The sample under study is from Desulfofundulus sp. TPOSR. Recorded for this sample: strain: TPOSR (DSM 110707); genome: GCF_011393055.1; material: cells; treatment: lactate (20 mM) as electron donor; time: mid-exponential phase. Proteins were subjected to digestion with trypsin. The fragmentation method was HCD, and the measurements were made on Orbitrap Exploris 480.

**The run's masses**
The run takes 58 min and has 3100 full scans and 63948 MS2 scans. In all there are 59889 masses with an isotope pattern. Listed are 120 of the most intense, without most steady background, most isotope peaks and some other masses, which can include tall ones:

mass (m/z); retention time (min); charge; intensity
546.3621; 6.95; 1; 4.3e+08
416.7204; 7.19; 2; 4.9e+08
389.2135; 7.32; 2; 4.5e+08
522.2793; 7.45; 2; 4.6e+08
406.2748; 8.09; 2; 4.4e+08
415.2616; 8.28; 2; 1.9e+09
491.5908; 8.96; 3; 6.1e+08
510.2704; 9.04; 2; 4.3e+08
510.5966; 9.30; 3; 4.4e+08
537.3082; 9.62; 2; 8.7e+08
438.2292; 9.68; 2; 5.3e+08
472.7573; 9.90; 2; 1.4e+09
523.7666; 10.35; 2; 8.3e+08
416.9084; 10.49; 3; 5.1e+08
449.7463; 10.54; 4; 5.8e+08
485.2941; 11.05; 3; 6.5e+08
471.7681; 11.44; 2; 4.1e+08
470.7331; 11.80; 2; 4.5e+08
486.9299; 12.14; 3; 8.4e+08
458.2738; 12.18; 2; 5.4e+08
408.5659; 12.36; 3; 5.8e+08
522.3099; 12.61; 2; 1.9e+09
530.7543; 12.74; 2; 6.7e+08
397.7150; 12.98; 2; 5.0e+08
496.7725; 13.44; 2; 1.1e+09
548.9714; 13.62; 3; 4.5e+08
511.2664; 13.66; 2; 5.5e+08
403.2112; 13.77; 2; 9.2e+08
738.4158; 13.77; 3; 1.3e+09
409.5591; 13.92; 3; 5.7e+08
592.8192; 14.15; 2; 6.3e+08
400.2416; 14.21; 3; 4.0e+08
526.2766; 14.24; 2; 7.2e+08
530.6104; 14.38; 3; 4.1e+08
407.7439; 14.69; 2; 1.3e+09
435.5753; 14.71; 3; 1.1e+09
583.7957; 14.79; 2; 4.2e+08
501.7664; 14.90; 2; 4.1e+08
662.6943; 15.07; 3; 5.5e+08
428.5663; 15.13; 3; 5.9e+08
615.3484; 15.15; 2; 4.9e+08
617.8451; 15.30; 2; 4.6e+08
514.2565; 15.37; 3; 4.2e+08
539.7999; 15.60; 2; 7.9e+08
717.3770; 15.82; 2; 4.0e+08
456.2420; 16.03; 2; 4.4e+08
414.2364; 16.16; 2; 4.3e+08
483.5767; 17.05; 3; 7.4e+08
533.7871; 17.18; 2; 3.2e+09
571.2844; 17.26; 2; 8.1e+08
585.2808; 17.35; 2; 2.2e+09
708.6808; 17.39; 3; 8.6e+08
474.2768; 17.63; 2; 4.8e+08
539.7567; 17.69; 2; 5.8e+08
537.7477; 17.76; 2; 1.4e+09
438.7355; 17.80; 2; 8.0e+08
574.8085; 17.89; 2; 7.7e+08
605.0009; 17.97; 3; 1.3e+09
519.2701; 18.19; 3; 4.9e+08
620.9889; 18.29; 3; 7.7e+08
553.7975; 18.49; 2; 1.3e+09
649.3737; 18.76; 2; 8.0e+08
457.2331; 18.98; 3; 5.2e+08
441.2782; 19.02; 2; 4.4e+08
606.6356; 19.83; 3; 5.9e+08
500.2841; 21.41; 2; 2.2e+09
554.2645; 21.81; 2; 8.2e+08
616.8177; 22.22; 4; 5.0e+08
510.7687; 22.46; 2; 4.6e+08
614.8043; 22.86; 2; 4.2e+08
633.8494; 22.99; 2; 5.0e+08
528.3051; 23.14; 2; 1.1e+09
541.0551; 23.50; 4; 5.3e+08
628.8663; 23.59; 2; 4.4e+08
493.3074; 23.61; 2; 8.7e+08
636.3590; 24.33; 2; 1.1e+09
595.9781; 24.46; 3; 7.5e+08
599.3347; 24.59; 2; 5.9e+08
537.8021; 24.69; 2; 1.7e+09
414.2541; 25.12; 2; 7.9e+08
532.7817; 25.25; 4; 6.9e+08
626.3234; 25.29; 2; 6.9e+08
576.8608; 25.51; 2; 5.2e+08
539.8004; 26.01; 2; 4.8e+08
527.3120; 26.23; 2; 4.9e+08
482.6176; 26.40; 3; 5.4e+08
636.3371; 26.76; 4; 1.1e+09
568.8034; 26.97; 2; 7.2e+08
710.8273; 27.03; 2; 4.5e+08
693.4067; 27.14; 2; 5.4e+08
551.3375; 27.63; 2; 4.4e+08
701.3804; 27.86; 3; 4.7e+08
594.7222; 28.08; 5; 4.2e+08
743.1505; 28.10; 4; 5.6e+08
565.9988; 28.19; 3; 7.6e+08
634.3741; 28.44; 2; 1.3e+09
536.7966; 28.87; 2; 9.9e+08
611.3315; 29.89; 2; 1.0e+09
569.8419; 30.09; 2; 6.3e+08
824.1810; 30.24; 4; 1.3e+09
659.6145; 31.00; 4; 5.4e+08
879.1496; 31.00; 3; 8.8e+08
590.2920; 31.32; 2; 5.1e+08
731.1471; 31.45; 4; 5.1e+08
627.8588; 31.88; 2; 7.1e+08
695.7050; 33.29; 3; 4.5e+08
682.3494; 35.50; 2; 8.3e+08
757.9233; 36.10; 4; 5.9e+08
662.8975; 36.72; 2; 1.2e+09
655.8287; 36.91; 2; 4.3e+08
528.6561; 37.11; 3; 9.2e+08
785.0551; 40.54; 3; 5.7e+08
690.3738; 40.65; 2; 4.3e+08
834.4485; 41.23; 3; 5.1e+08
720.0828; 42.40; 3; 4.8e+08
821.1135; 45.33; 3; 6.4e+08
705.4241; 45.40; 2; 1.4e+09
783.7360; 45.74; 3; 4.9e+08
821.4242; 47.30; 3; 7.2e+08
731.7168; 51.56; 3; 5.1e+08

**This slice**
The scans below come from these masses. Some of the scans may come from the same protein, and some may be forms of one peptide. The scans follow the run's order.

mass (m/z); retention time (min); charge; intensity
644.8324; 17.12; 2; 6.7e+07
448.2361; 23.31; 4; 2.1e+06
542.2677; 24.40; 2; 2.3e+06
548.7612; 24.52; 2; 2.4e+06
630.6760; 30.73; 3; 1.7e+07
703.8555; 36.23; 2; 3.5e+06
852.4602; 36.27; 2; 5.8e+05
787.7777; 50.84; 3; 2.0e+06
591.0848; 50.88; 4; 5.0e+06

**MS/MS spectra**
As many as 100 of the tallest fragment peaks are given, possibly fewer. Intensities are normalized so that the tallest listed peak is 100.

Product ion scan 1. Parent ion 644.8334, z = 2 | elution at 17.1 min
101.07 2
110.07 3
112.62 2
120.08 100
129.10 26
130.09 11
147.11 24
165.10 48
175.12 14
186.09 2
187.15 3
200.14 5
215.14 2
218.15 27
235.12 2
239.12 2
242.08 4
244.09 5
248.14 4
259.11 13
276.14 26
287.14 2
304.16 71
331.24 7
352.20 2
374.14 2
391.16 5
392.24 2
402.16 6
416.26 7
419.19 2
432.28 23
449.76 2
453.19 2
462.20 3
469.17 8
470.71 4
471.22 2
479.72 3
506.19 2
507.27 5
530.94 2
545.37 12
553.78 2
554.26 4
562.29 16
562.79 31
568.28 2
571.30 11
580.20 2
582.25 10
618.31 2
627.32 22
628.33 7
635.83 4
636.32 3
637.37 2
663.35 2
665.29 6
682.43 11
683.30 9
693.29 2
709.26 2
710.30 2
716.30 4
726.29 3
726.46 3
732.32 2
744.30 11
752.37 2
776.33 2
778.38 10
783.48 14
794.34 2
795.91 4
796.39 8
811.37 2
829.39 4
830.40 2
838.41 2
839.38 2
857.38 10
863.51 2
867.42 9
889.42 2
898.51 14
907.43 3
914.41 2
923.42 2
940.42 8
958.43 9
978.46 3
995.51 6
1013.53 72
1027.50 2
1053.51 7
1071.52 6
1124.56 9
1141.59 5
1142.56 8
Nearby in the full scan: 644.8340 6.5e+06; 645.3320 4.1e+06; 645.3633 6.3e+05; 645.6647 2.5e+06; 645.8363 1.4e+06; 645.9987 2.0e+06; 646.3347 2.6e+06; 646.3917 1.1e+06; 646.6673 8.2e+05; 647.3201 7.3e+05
Peaks accounted for:
- y1, 147.11
- y2, 218.15
- y3, 331.24
- y4, 432.28
- y5, 545.37
- y6, 682.43
- y7, 783.48
- y7++, 392.24
- y8, 898.51
- y8++, 449.76
- y9, 1013.53
- y9++, 507.27
- y10, 1141.59
- y10++, 571.30
- b2, 276.14
- b3, 391.16
- b4, 506.19
- b6, 744.30
- b7, 857.38
- b8, 958.43
- b8++, 479.72
- b9, 1071.52
- b10, 1142.56
- y1-H2O, 129.10
- y1-NH3, 130.09
- y2-H2O, 200.14
- y9-H2O, 995.51
- y10-H2O++, 562.29
- y10-NH3++, 562.79
- b2-NH3, 259.11
- b3-NH3, 374.14
- b6-H2O, 726.29
- b8-H2O, 940.42
- b8-H2O++, 470.71
- b9-H2O, 1053.51
- a2, 248.14
- a6, 716.30
- a7, 829.39
- prec-H2O++, 635.83
- prec-NH3++, 636.32
- internal IT-CO, 187.15
- internal IT, 215.14
- internal TH, 239.12
- internal QD, 244.09
- internal THI, 352.20
- internal DDTH, 469.17
- imm(Q), 101.07
- imm(H), 110.07
- imm(F), 120.08
ID: FQDDTHITIAK (prob. 0.99)

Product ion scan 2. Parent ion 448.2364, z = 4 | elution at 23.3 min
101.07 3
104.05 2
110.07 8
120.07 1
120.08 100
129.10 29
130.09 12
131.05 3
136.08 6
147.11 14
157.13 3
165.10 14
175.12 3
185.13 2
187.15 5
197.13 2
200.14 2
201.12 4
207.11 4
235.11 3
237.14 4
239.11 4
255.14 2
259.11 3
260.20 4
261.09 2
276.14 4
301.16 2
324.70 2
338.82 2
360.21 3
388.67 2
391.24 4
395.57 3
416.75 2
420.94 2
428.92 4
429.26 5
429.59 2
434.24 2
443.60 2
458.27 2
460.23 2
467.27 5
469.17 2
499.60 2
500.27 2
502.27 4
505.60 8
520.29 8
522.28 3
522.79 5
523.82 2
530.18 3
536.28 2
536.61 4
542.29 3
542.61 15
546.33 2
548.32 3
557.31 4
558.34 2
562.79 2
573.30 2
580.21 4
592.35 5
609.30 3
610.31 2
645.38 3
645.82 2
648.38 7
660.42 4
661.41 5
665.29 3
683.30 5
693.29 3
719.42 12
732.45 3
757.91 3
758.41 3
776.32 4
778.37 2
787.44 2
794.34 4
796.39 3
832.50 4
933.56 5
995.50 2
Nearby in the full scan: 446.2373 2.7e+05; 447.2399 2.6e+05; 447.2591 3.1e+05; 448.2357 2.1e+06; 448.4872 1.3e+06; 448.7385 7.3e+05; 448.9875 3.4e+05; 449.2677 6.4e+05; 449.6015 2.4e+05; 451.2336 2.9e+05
Compared with scan 1, the neutral mass is about 501.26 Da heavier. The peaks in common include scan 1's b2 and y1. Shifted by that mass, divided by the ion's charge: scan 1's y2 to 719.42 (y6 here), y3 to 832.50 (y7 here), y4 to 933.56 (y8 here), y9++ to 757.91 (y13++ here).
Peaks accounted for:
- y1, 147.11
- y2, 260.20
- y3, 391.24
- y4, 520.29
- y5, 648.38
- y5++, 324.70
- y6, 719.42
- y6++, 360.21
- y7, 832.50
- y7++, 416.75
- y8, 933.56
- y8++, 467.27
- y9++, 523.82
- y10++, 592.35
- y11+++, 428.92
- y13++, 757.91
- y13+++, 505.60
- b2, 276.14
- y1-H2O, 129.10
- y1-NH3, 130.09
- y4-H2O, 502.27
- y8-H2O++, 458.27
- b2-NH3, 259.11
- internal IA-CO, 157.13
- internal IA, 185.13
- internal AK, 200.14
- internal TH, 239.11
- internal EM, 261.09
- internal AKEM, 460.23
- internal DDTH, 469.17
- imm(Q), 101.07
- imm(M), 104.05
- imm(H), 110.07
- imm(F), 120.08
ID: FQDDTHITIAKEMIK (prob. 0.99)

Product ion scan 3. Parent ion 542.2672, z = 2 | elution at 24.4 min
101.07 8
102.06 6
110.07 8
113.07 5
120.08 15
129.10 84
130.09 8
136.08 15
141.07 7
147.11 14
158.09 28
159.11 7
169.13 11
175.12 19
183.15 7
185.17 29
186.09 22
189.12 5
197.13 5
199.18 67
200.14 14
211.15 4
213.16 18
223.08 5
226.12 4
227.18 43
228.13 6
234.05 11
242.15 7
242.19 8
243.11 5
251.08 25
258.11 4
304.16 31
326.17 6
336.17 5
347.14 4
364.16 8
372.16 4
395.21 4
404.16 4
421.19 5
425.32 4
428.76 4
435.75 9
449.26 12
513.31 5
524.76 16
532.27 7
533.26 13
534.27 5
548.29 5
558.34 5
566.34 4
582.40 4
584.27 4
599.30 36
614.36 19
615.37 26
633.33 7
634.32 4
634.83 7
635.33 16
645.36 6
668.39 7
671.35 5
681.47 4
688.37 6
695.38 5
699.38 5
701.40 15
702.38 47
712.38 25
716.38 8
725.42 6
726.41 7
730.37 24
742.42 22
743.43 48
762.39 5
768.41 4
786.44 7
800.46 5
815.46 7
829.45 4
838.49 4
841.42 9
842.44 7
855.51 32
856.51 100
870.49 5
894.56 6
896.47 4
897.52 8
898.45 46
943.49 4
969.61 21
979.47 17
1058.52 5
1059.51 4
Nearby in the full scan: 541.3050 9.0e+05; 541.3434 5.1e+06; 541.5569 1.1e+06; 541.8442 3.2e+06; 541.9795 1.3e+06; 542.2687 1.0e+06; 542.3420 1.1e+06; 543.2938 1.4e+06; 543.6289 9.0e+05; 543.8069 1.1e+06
Peaks accounted for:
- y1, 175.12
- y3, 395.21
- y5, 599.30
- y6, 712.38
- y7, 841.42
- y8, 898.45
- b2, 186.09
- b3, 243.11
- a2, 158.09
- prec-H2O++, 533.26
- imm(E), 102.06
- imm(F), 120.08
- imm(Y), 136.08
ID: NAGELGFGYR (prob. 0.99)

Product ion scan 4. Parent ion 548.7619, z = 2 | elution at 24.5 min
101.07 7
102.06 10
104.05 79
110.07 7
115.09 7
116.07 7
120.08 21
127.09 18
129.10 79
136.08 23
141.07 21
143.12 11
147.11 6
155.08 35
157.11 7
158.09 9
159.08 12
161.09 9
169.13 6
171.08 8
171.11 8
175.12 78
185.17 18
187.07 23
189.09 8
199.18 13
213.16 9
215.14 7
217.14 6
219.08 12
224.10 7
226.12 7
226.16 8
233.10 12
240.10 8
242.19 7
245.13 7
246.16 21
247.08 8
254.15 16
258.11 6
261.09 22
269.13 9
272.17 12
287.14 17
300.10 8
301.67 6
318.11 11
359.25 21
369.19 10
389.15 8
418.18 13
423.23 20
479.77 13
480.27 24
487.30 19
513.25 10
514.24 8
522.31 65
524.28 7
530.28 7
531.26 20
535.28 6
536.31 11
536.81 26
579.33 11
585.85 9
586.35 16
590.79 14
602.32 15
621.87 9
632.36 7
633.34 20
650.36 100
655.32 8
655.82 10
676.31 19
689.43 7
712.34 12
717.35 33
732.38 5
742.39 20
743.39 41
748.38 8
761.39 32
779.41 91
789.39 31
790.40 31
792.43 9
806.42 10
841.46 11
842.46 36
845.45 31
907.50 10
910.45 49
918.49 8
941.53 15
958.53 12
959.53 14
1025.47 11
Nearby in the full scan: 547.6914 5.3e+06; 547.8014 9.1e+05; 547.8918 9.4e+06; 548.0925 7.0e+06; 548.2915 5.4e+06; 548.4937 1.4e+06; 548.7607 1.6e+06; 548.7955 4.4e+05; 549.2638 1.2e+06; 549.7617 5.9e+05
Peaks accounted for:
- y1, 175.12
- y2, 246.16
- y4, 522.31
- y5, 650.36
- y6, 779.41
- y7, 910.45
- y8, 1025.47
- y8++, 513.25
- b2, 187.07
- b3, 318.11
- y1-H2O, 157.11
- y1-NH3, 158.09
- y5-NH3, 633.34
- y6-H2O, 761.39
- b3-H2O, 300.10
- a2, 159.08
- internal MEQ, 389.15
- imm(Q), 101.07
- imm(E), 102.06
- imm(M), 104.05
- imm(Y), 136.08
ID: ADMEQYLAR (prob. 0.99)
Probably mixed in: RPDGSYIKFDENAAVIIKDDKSPR, charge 5, m/z 547.69; its peaks: y2 272.17, b3 369.19, y4 487.30, b6 676.31, y6 717.35, b7 789.39, y7 845.45, y8 958.53

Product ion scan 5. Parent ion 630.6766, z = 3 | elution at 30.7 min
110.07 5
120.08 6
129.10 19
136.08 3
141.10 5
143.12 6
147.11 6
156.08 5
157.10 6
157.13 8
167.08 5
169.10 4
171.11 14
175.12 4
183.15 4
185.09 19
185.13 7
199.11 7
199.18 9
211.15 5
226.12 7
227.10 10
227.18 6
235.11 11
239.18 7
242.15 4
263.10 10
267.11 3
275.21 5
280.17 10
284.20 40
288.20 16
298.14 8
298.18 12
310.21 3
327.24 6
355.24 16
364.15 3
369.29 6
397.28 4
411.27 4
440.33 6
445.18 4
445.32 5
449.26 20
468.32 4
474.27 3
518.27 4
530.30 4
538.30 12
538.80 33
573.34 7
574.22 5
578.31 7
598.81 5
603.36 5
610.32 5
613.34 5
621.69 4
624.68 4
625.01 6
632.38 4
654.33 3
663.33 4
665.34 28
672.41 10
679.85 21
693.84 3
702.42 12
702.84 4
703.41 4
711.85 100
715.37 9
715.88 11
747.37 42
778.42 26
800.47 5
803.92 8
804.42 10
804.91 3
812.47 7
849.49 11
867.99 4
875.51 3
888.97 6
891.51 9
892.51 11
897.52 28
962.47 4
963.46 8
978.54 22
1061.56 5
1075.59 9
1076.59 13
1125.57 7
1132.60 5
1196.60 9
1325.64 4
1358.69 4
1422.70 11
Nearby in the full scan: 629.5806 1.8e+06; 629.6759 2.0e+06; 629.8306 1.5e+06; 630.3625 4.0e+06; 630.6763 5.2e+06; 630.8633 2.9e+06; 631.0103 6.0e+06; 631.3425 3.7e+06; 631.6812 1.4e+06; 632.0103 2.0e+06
Peaks accounted for:
- y1, 147.11
- y2, 275.21
- y4, 445.32
- y7, 702.42
- y8, 849.49
- y9, 978.54
- y10, 1125.57
- y11, 1196.60
- y11++, 598.81
- y12, 1325.64
- y12++, 663.33
- y13, 1422.70
- y13++, 711.85
- y14++, 747.37
- y15++, 803.92
- y17++, 888.97
- b2, 171.11
- b3, 284.20
- b4, 397.28
- b5, 468.32
- y1-H2O, 129.10
- y10-CH4SO, 1061.56
- y11-CH4SO, 1132.60
- y12-H2O++, 654.33
- y13-CH4SO++, 679.85
- y14-CH4SO++, 715.37
- a2, 143.12
- a4, 369.29
- a5, 440.33
- internal APE, 298.14
- internal GLLA, 355.24
- internal PEAM(ox), 445.18
- internal PEAM(ox)E, 574.22
- imm(F), 120.08
- y14-CH4SO++ isotope, 715.88
- y15++ isotope, 804.42
ID: LGLLAPEAM(ox)EFAGEGLKK (prob. 0.99)

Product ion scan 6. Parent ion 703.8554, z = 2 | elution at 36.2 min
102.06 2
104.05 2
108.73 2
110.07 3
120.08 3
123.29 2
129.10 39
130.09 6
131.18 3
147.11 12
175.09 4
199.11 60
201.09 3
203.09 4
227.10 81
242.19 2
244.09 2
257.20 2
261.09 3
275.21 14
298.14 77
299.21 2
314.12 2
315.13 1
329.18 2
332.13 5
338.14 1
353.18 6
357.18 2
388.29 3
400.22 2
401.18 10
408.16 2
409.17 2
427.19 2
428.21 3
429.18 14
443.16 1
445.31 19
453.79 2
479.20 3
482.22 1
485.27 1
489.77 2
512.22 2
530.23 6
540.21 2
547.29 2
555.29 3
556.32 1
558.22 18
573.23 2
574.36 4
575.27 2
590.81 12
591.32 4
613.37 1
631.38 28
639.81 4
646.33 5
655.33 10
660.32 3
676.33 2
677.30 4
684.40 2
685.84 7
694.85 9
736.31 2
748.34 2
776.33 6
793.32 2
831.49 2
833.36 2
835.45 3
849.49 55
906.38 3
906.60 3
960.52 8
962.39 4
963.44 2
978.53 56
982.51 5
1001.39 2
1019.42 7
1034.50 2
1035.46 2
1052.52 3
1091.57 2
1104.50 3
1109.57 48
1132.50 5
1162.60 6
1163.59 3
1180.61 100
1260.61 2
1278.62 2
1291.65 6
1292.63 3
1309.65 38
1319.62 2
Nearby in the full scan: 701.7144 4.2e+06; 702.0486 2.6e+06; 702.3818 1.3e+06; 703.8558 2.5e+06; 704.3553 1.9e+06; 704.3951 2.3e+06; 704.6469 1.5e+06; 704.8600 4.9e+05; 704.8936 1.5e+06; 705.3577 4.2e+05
Against scan 5, the neutral mass is about 483.31 Da lighter. Shared peaks include scan 5's y1, y2, y4, y8 and y9.
Peaks accounted for:
- y1, 147.11
- y2, 275.21
- y3, 388.29
- y4, 445.31
- y5, 574.36
- y6, 631.38
- y8, 849.49
- y9, 978.53
- y9++, 489.77
- y10, 1109.57
- y10++, 555.29
- y11, 1180.61
- y11++, 590.81
- y12, 1309.65
- y12++, 655.33
- b2, 227.10
- b3, 298.14
- b4, 429.18
- b5, 558.22
- b7, 776.33
- b8, 833.36
- b9, 962.39
- b10, 1019.42
- b11, 1132.50
- y1-H2O, 129.10
- y1-NH3, 130.09
- y2-H2O, 257.20
- y6-H2O, 613.37
- y7-H2O, 684.40
- y9-H2O, 960.52
- y11-H2O, 1162.60
- y11-NH3, 1163.59
- y12-H2O, 1291.65
- y12-NH3, 1292.63
- y12-H2O++, 646.33
- b5-H2O, 540.21
- a2, 199.11
- a4, 401.18
- a5, 530.23
- a7, 748.34
- a11, 1104.50
- prec-H2O++, 694.85
- internal AM-CO, 175.09
- internal EA, 201.09
- internal AM, 203.09
- internal LK, 242.19
- internal GEG, 244.09
- internal ME, 261.09
- internal GLK, 299.21
- internal EAM-H2O, 314.12
- internal AGEG, 315.13
- internal EAM, 332.13
- internal GEGL, 357.18
- internal MEF, 408.16
- internal AMEF, 479.20
- imm(E), 102.06
- imm(M), 104.05
- imm(F), 120.08
ID: PEAMEFAGEGLKK (prob. 0.99)

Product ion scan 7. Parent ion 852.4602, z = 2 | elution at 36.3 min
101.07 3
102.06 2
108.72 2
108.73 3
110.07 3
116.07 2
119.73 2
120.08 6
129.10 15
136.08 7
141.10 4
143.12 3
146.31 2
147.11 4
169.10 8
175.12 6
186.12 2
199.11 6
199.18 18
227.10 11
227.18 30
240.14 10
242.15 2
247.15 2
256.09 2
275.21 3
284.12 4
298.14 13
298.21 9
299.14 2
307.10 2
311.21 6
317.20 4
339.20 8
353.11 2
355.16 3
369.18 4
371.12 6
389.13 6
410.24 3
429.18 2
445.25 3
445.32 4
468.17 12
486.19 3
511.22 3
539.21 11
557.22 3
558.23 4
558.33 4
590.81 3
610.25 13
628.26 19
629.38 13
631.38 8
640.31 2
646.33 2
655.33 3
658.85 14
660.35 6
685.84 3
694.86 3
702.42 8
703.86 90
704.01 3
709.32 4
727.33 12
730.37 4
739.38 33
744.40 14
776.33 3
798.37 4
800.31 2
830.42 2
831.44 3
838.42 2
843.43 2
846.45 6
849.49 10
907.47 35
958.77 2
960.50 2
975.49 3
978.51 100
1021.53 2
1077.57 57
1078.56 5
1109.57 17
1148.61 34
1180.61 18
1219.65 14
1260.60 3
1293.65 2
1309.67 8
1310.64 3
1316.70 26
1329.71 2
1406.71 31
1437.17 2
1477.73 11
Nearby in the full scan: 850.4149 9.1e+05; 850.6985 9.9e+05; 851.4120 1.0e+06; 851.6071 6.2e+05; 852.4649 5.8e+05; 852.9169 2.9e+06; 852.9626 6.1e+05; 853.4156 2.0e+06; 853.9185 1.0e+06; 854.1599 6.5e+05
Against scan 6, the neutral mass is about 297.21 Da heavier. Recurring here: that scan's y4, y6, y8, y10, y11, y11++, y12 and y12++.
Peaks accounted for:
- y1, 147.11
- y2, 275.21
- y4, 445.32
- y6, 631.38
- y7, 702.42
- y8, 849.49
- y10, 1109.57
- y11, 1180.61
- y11++, 590.81
- y12, 1309.67
- y12++, 655.33
- y13, 1406.71
- y13++, 703.86
- y14, 1477.73
- y14++, 739.38
- b2, 227.18
- b3, 298.21
- y1-H2O, 129.10
- y12-H2O++, 646.33
- y13-H2O++, 694.86
- y14-H2O++, 730.37
- a2, 199.18
- internal AP-CO, 141.10
- internal AP, 169.10
- internal PE-CO, 199.11
- internal PE, 227.10
- internal APE, 298.14
- internal APEA, 369.18
- internal PEAM, 429.18
- internal PEAME, 558.23
- imm(E), 102.06
- imm(F), 120.08
ID: LLAPEAMEFAGEGLKK (prob. 0.99)

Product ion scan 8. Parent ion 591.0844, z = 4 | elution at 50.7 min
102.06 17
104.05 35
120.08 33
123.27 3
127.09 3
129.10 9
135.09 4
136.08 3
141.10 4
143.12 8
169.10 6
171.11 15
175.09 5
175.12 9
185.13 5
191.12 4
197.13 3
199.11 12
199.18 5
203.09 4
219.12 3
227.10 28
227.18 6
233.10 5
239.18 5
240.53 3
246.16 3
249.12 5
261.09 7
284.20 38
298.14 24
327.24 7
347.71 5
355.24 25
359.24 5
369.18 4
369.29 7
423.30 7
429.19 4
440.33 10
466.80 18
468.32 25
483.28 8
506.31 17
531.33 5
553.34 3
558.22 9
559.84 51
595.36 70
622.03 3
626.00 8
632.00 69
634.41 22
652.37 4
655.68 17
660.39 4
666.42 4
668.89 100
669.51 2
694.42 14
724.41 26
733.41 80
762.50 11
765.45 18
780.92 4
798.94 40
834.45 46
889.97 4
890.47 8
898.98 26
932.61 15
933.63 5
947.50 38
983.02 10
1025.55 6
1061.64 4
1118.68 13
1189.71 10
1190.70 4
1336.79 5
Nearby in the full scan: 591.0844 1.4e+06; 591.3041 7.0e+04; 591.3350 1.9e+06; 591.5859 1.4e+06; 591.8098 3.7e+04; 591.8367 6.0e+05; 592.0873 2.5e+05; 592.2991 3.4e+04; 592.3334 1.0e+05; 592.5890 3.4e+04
Relative to scan 5, this peptide measures about 471.30 Da heavier. The peaks in common include scan 5's b2, b3 and b5. Moved by the same mass, divided by the ion's charge: scan 5's y11++ to 834.45 (y15++ here), y12++ to 898.98 (y16++ here), y13++ to 947.50 (y17++ here), y14++ to 983.02 (y18++ here).
Peaks accounted for:
- y1, 175.12
- y2, 246.16
- y3, 359.24
- y4, 506.31
- y5, 634.41
- y6, 762.50
- y8, 932.61
- y8++, 466.80
- y9++, 531.33
- y10, 1118.68
- y10++, 559.84
- y11, 1189.71
- y11++, 595.36
- y12, 1336.79
- y12++, 668.89
- y13++, 733.41
- y14++, 798.94
- y15++, 834.45
- y16++, 898.98
- y17++, 947.50
- y17+++, 632.00
- y18++, 983.02
- y18+++, 655.68
- b2, 171.11
- b3, 284.20
- b5, 468.32
- b7, 694.42
- b8, 765.45
- b10, 1025.55
- y13-H2O++, 724.41
- y16-H2O++, 889.97
- y16-NH3++, 890.47
- a2, 143.12
- a5, 440.33
- a7, 666.42
- internal AP-CO, 141.10
- internal AP, 169.10
- internal AM-CO, 175.09
- internal LA, 185.13
- internal FA-CO, 191.12
- internal PE-CO, 199.11
- internal LL-CO, 199.18
- internal AM, 203.09
- internal FA, 219.12
- internal PE, 227.10
- internal LL, 227.18
- internal ME-CO, 233.10
- internal ME, 261.09
- internal APE, 298.14
- internal GLLA, 355.24
- internal APEA, 369.18
- internal PEAM, 429.19
- internal PEAME, 558.22
- imm(E), 102.06
- imm(M), 104.05
- imm(F), 120.08
ID: LGLLAPEAMEFAGEGLKKFLAR (prob. 0.99)

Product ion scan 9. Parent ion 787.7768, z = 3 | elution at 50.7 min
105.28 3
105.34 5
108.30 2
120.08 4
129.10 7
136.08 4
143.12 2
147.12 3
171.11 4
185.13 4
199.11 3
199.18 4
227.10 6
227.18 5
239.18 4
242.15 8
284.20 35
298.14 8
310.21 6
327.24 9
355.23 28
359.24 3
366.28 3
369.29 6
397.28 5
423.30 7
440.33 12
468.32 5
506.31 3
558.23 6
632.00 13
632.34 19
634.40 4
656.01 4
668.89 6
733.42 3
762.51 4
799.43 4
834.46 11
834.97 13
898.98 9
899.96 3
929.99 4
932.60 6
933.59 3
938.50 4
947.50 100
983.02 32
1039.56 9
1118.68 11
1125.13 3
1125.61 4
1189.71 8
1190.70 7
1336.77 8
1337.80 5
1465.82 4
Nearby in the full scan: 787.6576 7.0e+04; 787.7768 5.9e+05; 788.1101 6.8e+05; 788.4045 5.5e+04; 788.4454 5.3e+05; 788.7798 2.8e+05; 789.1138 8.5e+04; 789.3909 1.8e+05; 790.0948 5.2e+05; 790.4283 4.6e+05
The same neutral mass as scan 8, in a different charge state and at about the same time. Shared peaks include scan 8's y11, y12, y12++, y13++, y15++, y16++, y17++ and y18++.
Peaks accounted for:
- y3, 359.24
- y4, 506.31
- y5, 634.40
- y6, 762.51
- y10, 1118.68
- y11, 1189.71
- y12, 1336.77
- y12++, 668.89
- y13, 1465.82
- y13++, 733.42
- y15++, 834.46
- y16++, 898.98
- y17++, 947.50
- y18++, 983.02
- y19++, 1039.56
- b2, 171.11
- b3, 284.20
- b4, 397.28
- b5, 468.32
- y17-H2O++, 938.50
- a2, 143.12
- a4, 369.29
- a5, 440.33
- internal LA, 185.13
- internal PE-CO, 199.11
- internal LL-CO, 199.18
- internal PE, 227.10
- internal LL, 227.18
- internal APE, 298.14
- internal GLLA, 355.23
- internal PEAME, 558.23
- imm(F), 120.08
- y15++ isotope, 834.97
ID: LGLLAPEAMEFAGEGLKKFLAR (prob. 0.99)

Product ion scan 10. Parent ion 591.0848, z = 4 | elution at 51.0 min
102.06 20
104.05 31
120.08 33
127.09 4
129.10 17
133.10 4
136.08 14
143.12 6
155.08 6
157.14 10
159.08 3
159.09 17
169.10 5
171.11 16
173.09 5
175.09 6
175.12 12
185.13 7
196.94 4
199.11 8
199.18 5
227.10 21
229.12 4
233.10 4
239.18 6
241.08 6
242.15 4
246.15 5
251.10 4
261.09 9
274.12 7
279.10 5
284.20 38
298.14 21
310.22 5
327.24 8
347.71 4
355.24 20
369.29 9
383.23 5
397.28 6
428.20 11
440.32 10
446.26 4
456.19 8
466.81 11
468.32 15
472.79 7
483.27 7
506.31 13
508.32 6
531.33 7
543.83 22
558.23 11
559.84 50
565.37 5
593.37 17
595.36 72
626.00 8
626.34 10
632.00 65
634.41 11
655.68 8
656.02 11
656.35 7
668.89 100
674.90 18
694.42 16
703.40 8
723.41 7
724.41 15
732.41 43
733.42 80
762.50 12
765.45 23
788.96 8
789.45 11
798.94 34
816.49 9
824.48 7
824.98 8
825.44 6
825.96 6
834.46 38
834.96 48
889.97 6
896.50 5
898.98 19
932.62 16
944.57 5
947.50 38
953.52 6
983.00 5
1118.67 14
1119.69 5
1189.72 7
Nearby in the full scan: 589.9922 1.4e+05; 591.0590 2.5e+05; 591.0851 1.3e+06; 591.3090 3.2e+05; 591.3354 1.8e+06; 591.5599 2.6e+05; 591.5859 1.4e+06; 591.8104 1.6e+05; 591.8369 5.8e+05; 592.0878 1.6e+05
Same neutral mass as scan 9, at another charge and at about the same time. Recurring here: that scan's y6, y10, y11, y12++, y13++, y15++, y16++ and y17++.
Peaks accounted for:
- y1, 175.12
- y2, 246.15
- y4, 506.31
- y5, 634.41
- y6, 762.50
- y8, 932.62
- y8++, 466.81
- y9++, 531.33
- y10, 1118.67
- y10++, 559.84
- y11, 1189.72
- y11++, 595.36
- y12++, 668.89
- y12+++, 446.26
- y13++, 733.42
- y14++, 798.94
- y15++, 834.46
- y16++, 898.98
- y17++, 947.50
- y17+++, 632.00
- y18+++, 655.68
- b2, 171.11
- b3, 284.20
- b4, 397.28
- b5, 468.32
- b6, 565.37
- b7, 694.42
- b8, 765.45
- b9, 896.50
- y13-H2O++, 724.41
- y15-H2O++, 825.44
- y16-H2O++, 889.97
- a2, 143.12
- a4, 369.29
- a5, 440.32
- internal LA-CO, 157.14
- internal AP, 169.10
- internal LA, 185.13
- internal PE-CO, 199.11
- internal PE, 227.10
- internal ME-CO, 233.10
- internal ME, 261.09
- internal APE, 298.14
- internal GLLA, 355.24
- imm(E), 102.06
- imm(M), 104.05
- imm(F), 120.08
- y15++ isotope, 834.96
ID: LGLLAPEAMEFAGEGLKKFLAR (prob. 0.99)

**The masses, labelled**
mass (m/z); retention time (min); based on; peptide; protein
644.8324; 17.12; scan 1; FQDDTHITIAK; Carbon monoxide dehydrogenase (A0A1M6DNM0)
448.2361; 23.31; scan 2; FQDDTHITIAKEMIK; Carbon monoxide dehydrogenase (A0A1M6DNM0)
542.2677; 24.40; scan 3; NAGELGFGYR; murB
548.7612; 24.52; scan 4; ADMEQYLAR; murB
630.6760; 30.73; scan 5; LGLLAPEAM(ox)EFAGEGLKK; Carbon monoxide dehydrogenase (A0A1M6DNM0)
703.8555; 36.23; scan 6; PEAMEFAGEGLKK; Carbon monoxide dehydrogenase (A0A1M6DNM0)
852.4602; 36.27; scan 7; LLAPEAMEFAGEGLKK; Carbon monoxide dehydrogenase (A0A1M6DNM0)
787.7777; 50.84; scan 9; LGLLAPEAMEFAGEGLKKFLAR; Carbon monoxide dehydrogenase (A0A1M6DNM0)
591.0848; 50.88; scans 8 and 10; LGLLAPEAMEFAGEGLKKFLAR; Carbon monoxide dehydrogenase (A0A1M6DNM0)

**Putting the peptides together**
- Scans 1, 2, 5, 6, 7, 8, 9 and 10: 6 peptides of Carbon monoxide dehydrogenase (SAMN02745219_00985, A0A1M6DNM0, Desulfofundulus thermosubterraneus). These scans cover residues 474-488 and 506-527 of its 671 residues.
- Scans 3 and 4: 2 peptides of UDP-N-acetylenolpyruvoylglucosamine reductase (murB, A0A1M6CCY3, Desulfofundulus thermosubterraneus). These scans cover residues 167-176 and 204-212 of its 303 residues.